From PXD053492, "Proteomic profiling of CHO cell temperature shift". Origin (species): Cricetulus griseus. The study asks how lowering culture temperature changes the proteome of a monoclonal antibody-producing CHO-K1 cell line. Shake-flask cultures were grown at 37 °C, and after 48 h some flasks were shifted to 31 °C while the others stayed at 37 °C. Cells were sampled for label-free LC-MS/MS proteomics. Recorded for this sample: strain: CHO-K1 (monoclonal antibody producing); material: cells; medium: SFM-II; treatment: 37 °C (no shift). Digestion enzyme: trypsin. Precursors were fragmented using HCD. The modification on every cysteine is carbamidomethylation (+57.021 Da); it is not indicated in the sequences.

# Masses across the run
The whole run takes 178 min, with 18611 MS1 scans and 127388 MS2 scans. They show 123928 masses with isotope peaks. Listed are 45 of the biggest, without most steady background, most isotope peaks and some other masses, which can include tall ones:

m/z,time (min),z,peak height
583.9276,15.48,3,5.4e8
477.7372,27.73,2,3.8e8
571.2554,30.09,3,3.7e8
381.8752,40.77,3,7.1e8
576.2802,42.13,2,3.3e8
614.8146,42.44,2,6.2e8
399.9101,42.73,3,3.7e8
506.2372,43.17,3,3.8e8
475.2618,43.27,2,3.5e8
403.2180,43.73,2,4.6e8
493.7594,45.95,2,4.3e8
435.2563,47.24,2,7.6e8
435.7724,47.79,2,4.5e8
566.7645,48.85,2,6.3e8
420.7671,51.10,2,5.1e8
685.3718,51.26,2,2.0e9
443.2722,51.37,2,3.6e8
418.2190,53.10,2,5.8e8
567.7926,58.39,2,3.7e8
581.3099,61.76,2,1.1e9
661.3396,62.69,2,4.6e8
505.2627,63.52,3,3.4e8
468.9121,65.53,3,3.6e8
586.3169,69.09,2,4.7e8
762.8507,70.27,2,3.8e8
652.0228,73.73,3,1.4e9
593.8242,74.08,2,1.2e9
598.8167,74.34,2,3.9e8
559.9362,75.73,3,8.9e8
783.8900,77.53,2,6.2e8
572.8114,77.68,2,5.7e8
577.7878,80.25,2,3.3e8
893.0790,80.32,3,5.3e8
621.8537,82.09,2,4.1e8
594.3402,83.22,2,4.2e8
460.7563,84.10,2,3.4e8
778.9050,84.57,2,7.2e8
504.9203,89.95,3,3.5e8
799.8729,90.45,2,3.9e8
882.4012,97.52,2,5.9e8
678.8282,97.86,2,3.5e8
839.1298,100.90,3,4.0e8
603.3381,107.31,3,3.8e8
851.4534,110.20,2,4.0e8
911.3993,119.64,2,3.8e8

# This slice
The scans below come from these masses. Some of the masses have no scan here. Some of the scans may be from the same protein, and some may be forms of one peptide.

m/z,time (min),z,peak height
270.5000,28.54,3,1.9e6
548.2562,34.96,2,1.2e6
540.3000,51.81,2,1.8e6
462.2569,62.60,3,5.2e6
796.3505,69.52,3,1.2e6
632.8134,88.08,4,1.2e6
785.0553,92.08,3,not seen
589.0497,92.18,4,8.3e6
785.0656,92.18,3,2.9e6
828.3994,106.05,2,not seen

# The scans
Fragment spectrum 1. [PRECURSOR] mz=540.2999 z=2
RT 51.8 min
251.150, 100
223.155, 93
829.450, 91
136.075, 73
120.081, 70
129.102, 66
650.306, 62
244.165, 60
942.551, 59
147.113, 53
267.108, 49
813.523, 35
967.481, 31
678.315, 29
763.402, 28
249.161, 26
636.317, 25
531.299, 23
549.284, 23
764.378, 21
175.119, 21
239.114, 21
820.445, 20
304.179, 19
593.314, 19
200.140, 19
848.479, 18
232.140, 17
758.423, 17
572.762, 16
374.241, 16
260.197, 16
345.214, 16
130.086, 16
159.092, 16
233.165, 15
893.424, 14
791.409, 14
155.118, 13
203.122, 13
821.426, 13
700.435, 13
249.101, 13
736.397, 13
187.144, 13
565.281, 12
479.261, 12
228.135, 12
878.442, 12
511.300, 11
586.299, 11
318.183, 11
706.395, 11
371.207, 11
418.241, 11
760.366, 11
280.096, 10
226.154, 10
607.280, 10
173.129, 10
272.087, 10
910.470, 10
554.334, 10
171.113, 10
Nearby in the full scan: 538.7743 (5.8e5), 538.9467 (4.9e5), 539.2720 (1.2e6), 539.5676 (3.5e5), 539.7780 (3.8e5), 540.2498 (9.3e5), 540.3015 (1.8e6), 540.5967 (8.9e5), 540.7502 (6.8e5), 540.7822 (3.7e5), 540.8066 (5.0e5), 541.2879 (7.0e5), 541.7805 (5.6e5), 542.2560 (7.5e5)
Ion assignments:
147.113  y1
244.165  y2
345.214  y3
758.423  y6
829.450  y7
942.551  y8
251.150  b2
129.102  y1-H2O
130.086  y1-NH3
226.154  y2-H2O
554.334  y5-H2O
371.207  y6-NH3++
304.179  b3-H2O
223.155  a2
531.299  precursor-H2O++
159.092  immonium W
Proposed peptide: HLAWINTPK
Match probability: 99%

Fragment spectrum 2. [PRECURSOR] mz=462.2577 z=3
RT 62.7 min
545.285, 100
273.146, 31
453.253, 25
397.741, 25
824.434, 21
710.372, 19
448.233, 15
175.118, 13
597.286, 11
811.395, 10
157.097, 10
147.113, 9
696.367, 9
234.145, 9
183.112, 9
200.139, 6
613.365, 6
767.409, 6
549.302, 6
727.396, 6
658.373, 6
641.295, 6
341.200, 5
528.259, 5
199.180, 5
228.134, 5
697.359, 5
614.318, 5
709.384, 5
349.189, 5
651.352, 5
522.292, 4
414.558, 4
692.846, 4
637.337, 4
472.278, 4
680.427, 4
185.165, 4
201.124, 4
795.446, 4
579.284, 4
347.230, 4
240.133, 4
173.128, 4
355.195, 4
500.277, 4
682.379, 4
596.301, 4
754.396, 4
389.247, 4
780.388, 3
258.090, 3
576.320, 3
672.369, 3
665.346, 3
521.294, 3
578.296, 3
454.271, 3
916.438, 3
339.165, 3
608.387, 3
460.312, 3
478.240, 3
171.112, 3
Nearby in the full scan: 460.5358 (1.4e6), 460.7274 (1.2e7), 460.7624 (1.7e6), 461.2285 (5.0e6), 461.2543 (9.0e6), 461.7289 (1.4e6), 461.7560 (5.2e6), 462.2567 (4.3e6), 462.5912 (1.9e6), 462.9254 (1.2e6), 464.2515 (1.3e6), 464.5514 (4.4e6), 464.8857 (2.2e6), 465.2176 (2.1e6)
Ion assignments:
175.118  y1
448.233  y3
545.285  y4
273.146  y4++
658.373  y5
228.134  b2
614.318  b5
727.396  b6
528.259  y4-NH3
339.165  b3-H2O
596.301  b5-H2O
597.286  b5-NH3
709.384  b6-H2O
710.372  b6-NH3
355.195  b6-H2O++
200.139  a2
258.090  PC internal
Proposed peptide: QVEKELLPCLR
Match probability: 99%

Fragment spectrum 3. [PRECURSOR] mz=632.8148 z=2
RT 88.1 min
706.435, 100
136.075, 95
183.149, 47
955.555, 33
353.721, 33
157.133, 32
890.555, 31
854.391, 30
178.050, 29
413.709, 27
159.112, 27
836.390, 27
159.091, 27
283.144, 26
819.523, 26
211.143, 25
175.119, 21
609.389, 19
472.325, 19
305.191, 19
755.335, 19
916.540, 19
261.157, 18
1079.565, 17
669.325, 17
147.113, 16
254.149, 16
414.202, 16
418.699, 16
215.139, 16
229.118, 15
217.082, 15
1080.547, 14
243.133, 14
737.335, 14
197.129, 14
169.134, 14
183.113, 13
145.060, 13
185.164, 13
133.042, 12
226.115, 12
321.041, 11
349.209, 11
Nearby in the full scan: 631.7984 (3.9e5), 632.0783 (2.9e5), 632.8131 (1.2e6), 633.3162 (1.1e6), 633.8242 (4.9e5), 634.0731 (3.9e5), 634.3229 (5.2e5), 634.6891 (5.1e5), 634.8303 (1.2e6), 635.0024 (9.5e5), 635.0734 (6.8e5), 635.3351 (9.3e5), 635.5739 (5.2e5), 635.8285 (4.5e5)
Ion assignments: no assignments
Proposed peptide: not identified

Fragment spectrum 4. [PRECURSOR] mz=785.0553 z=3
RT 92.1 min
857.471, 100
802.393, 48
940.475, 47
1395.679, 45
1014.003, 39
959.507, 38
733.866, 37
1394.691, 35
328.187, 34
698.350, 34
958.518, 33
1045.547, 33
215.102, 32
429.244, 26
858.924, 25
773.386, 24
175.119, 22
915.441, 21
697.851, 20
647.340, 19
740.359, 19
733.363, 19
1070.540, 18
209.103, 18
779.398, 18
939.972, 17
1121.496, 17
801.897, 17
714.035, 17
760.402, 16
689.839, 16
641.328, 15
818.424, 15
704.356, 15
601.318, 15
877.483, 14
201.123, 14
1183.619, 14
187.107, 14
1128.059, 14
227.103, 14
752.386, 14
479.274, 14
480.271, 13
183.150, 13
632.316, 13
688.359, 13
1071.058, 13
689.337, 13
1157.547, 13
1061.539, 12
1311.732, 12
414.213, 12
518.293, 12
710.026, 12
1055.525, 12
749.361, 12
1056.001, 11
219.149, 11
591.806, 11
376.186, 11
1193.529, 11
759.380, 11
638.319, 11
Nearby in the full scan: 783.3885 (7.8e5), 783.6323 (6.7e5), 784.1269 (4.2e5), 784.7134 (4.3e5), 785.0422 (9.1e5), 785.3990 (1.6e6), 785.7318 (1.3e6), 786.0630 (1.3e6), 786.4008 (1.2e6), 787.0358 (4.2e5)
Ion assignments:
175.119  y1
518.293  y4
647.340  y5
857.471  y7
429.244  y7++
958.518  y8
1045.547  y9
591.806  y10++
1394.691  y12
697.851  y12++
733.363  y13++
801.897  y14++
939.972  y16++
215.102  b2
328.187  b3
638.319  b5
959.507  b8
1395.679  b12
698.350  b12++
1061.539  y18-NH3++
689.337  b12-H2O++
187.107  a2
779.398  precursor-NH3+++
209.103  HA internal
376.186  DLF internal
414.213  YLH internal
689.839  b12-H2O++ isotope
Proposed peptide: VDLFYLHAPDHSTPIEETLR
Match probability: 90%

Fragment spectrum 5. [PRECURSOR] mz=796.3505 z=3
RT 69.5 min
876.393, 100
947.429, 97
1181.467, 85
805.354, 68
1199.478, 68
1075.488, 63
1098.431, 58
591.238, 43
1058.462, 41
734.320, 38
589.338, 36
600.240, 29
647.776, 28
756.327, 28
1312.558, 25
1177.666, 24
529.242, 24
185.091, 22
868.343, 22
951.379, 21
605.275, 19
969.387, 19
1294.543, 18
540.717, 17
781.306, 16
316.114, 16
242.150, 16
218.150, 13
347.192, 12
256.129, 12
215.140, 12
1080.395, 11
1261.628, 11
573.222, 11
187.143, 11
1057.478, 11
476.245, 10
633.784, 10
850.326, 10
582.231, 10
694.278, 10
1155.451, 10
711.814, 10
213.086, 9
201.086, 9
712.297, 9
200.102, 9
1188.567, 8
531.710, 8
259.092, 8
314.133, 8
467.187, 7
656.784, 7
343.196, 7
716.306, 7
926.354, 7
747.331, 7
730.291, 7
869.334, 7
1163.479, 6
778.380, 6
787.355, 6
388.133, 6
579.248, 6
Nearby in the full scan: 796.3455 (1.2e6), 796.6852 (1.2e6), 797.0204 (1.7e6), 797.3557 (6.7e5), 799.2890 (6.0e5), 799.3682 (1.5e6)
Ion assignments:
218.150  y2
347.192  y3
605.275  y5
734.320  y6
805.354  y7
876.393  y8
947.429  y9
1075.488  y10
1188.567  y11
185.091  b2
256.129  b3
579.248  b6
694.278  b7
781.306  b8
868.343  b9
969.387  b10
1098.431  b11
1199.478  b12
600.240  b12++
1312.558  b13
656.784  b13++
756.327  b15++
716.306  y6-H2O
1057.478  y10-H2O
1058.462  y10-NH3
529.242  y10-H2O++
850.326  b9-H2O
951.379  b10-H2O
540.717  b11-H2O++
1181.467  b12-H2O
591.238  b12-H2O++
1294.543  b13-H2O
647.776  b13-H2O++
711.814  b14-H2O++
712.297  b14-NH3++
747.331  b15-H2O++
187.143  TL-CO internal
200.102  QA internal
201.086  AE internal
215.140  TL internal
242.150  LQ internal
259.092  EE internal
343.196  TLQ internal
388.133  EEE internal
Proposed peptide: (+42.01)-AAAGEHDSSTETLQAAAEEEEAK
Match probability: 99%

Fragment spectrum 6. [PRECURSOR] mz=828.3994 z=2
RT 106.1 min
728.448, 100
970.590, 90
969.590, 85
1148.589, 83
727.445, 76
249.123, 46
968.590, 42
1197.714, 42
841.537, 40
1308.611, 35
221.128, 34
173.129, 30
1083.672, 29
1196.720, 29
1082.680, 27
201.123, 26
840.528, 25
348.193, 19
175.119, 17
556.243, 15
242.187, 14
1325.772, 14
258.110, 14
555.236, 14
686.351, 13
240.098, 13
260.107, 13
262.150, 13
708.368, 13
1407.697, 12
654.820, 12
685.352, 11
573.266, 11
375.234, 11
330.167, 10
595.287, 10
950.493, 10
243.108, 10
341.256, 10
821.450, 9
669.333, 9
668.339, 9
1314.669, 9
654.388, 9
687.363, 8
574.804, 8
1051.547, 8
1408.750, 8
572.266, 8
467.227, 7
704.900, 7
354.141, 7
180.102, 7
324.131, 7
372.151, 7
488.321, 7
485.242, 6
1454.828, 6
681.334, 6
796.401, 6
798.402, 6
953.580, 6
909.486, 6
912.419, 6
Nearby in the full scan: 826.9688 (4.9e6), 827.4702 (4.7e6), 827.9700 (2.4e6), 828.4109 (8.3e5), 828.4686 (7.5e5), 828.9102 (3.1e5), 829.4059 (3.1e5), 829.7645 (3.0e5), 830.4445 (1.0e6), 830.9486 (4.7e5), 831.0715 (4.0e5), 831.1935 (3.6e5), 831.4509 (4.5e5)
Ion assignments:
175.119  y1
595.287  y5
708.368  y6
821.450  y7
950.493  y8
1051.547  y9
1148.589  y10
574.804  y10++
1308.611  y11
654.820  y11++
1407.697  y12
249.123  b2
348.193  b3
221.128  a2
Proposed peptide: TFVCPTEIIAFSDR
Match probability: 90%

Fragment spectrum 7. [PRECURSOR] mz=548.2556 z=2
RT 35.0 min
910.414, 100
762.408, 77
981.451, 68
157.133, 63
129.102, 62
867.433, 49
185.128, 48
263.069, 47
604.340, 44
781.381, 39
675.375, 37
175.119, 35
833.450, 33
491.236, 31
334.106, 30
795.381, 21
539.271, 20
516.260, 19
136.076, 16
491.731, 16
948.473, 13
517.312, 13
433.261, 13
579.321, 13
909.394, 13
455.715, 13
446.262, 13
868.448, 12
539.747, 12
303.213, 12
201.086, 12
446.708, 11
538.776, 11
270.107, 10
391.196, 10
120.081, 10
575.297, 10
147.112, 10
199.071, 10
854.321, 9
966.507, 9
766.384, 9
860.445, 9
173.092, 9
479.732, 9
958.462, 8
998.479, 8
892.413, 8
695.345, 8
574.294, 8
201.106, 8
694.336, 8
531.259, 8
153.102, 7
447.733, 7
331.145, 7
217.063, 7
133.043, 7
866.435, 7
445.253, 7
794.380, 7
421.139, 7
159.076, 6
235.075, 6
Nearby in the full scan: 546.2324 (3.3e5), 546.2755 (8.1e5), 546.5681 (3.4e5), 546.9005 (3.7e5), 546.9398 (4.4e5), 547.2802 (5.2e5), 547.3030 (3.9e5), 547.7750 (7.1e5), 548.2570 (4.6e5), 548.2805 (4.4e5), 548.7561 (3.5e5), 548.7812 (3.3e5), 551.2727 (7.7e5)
Ion assignments:
175.119  y1
517.312  y5
604.340  y6
675.375  y7
762.408  y8
833.450  y9
948.473  y10
263.069  b2
334.106  b3
421.139  b4
199.071  b2-CH4SO
270.107  b3-CH4SO
235.075  a2
516.260  precursor-CH4SO++
539.747  precursor-NH3++
Proposed peptide: M(+15.99)DASASAATVR
Match probability: 99%

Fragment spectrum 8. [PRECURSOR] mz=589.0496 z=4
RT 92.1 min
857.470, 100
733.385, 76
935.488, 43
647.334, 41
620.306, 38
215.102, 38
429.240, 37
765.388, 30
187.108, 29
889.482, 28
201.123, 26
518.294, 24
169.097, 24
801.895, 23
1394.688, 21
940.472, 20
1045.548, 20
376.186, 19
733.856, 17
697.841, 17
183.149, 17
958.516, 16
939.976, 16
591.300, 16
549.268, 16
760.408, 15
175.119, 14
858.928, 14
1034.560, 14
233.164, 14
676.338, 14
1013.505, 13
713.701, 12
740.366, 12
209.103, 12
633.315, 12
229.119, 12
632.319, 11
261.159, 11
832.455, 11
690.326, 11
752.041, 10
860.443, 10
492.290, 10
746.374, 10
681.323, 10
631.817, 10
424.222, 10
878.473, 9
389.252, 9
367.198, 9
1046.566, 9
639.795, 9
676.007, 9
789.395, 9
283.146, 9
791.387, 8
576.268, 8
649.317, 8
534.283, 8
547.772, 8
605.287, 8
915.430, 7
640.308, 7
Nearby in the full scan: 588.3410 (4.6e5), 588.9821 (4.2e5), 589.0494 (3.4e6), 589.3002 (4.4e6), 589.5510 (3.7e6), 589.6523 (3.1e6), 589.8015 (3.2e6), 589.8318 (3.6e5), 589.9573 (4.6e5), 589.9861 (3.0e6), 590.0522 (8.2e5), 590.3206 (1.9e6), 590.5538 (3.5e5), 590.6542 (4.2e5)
Same neutral mass as scan 4, at another charge and at about the same time. Shared peaks include scan 4's y7, y7++, y8, y9, y12, y12++, y14++ and y16++.
Ion assignments:
175.119  y1
389.252  y3
518.294  y4
647.334  y5
760.408  y6
857.470  y7
429.240  y7++
958.516  y8
1045.548  y9
649.317  y11++
1394.688  y12
697.841  y12++
801.895  y14++
939.976  y16++
1013.505  y17++
676.007  y17+++
713.701  y18+++
752.041  y19+++
215.102  b2
640.308  y11-H2O++
620.306  b5-H2O
733.385  b6-H2O
187.108  a2
169.097  AP internal
201.123  DL-CO internal
209.103  HA internal
229.119  DL internal
233.164  LF-CO internal
261.159  LF internal
376.186  DLF internal
424.222  LFY internal
676.338  y17+++ isotope
940.472  y16++ isotope
Proposed peptide: VDLFYLHAPDHSTPIEETLR
Match probability: 99%

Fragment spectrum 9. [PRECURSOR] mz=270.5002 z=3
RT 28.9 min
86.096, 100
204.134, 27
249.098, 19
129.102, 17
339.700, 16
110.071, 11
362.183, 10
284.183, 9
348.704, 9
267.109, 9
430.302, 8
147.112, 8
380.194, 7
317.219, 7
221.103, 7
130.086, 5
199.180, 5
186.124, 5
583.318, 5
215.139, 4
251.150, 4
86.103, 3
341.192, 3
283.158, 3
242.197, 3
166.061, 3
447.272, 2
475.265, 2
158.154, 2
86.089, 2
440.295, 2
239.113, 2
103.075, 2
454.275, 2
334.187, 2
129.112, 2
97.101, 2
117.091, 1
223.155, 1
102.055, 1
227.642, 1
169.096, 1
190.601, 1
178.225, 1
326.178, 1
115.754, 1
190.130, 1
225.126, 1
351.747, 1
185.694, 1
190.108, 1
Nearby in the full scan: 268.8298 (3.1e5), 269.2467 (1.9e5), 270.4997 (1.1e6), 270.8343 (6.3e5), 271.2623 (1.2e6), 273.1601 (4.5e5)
Ion assignments:
147.112  y1
204.134  y2
317.219  y3
430.302  y4
284.183  y5++
348.704  y6++
380.194  b3
190.601  b3++
129.102  y1-H2O
130.086  y1-NH3
186.124  y2-H2O
339.700  y6-H2O++
225.126  b2-H2O
362.183  b3-H2O
475.265  b4-H2O
215.139  a2
223.155  HL-CO internal
239.113  EH-CO internal
249.098  EH-H2O internal
251.150  HL internal
267.109  EH internal
86.096  immonium L/I
102.055  immonium E
110.071  immonium H
Proposed peptide: IEHLIGK
Match probability: 99%

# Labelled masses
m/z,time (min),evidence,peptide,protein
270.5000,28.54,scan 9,IEHLIGK,Ddx47
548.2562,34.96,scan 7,M(+15.99)DASASAATVR,Aflatoxin B1 aldehyde reductase member 2 isoform X2 (A0A8C2M8R7)
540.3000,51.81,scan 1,HLAWINTPK,PRDX1
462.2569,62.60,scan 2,QVEKELLPCLR,Aflatoxin B1 aldehyde reductase member 2 isoform X2 (A0A8C2M8R7)
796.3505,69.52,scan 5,(+42.01)-AAAGEHDSSTETLQAAAEEEEAK,Ddx47
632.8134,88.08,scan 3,unlabelled,-
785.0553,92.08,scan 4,VDLFYLHAPDHSTPIEETLR,Aflatoxin B1 aldehyde reductase member 2 isoform X2 (A0A8C2M8R7)
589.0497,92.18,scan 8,VDLFYLHAPDHSTPIEETLR,Aflatoxin B1 aldehyde reductase member 2 isoform X2 (A0A8C2M8R7)
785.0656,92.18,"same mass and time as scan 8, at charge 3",VDLFYLHAPDHSTPIEETLR,Aflatoxin B1 aldehyde reductase member 2 isoform X2 (A0A8C2M8R7)
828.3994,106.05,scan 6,TFVCPTEIIAFSDR,PRDX1

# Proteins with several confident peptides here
- Scans 1 and 6: 2 peptides of Peroxiredoxin-1 (PRDX1, Q9JKY1). These scans cover residues 49-62 and 84-92 of its 199 residues.
- Scans 2, 4, 7 and 8: 3 peptides of Aflatoxin B1 aldehyde reductase member 2 isoform X2 (LOC100751755, A0A8C2M8R7). These scans cover residues 59-69, 143-162 and 214-224 of its 367 residues.
- Scans 5 and 9: 2 peptides of Probable ATP-dependent RNA helicase DDX47 (Ddx47, A0A8C2MCS3). These scans cover residues 2-24 and 378-384 of its 455 residues.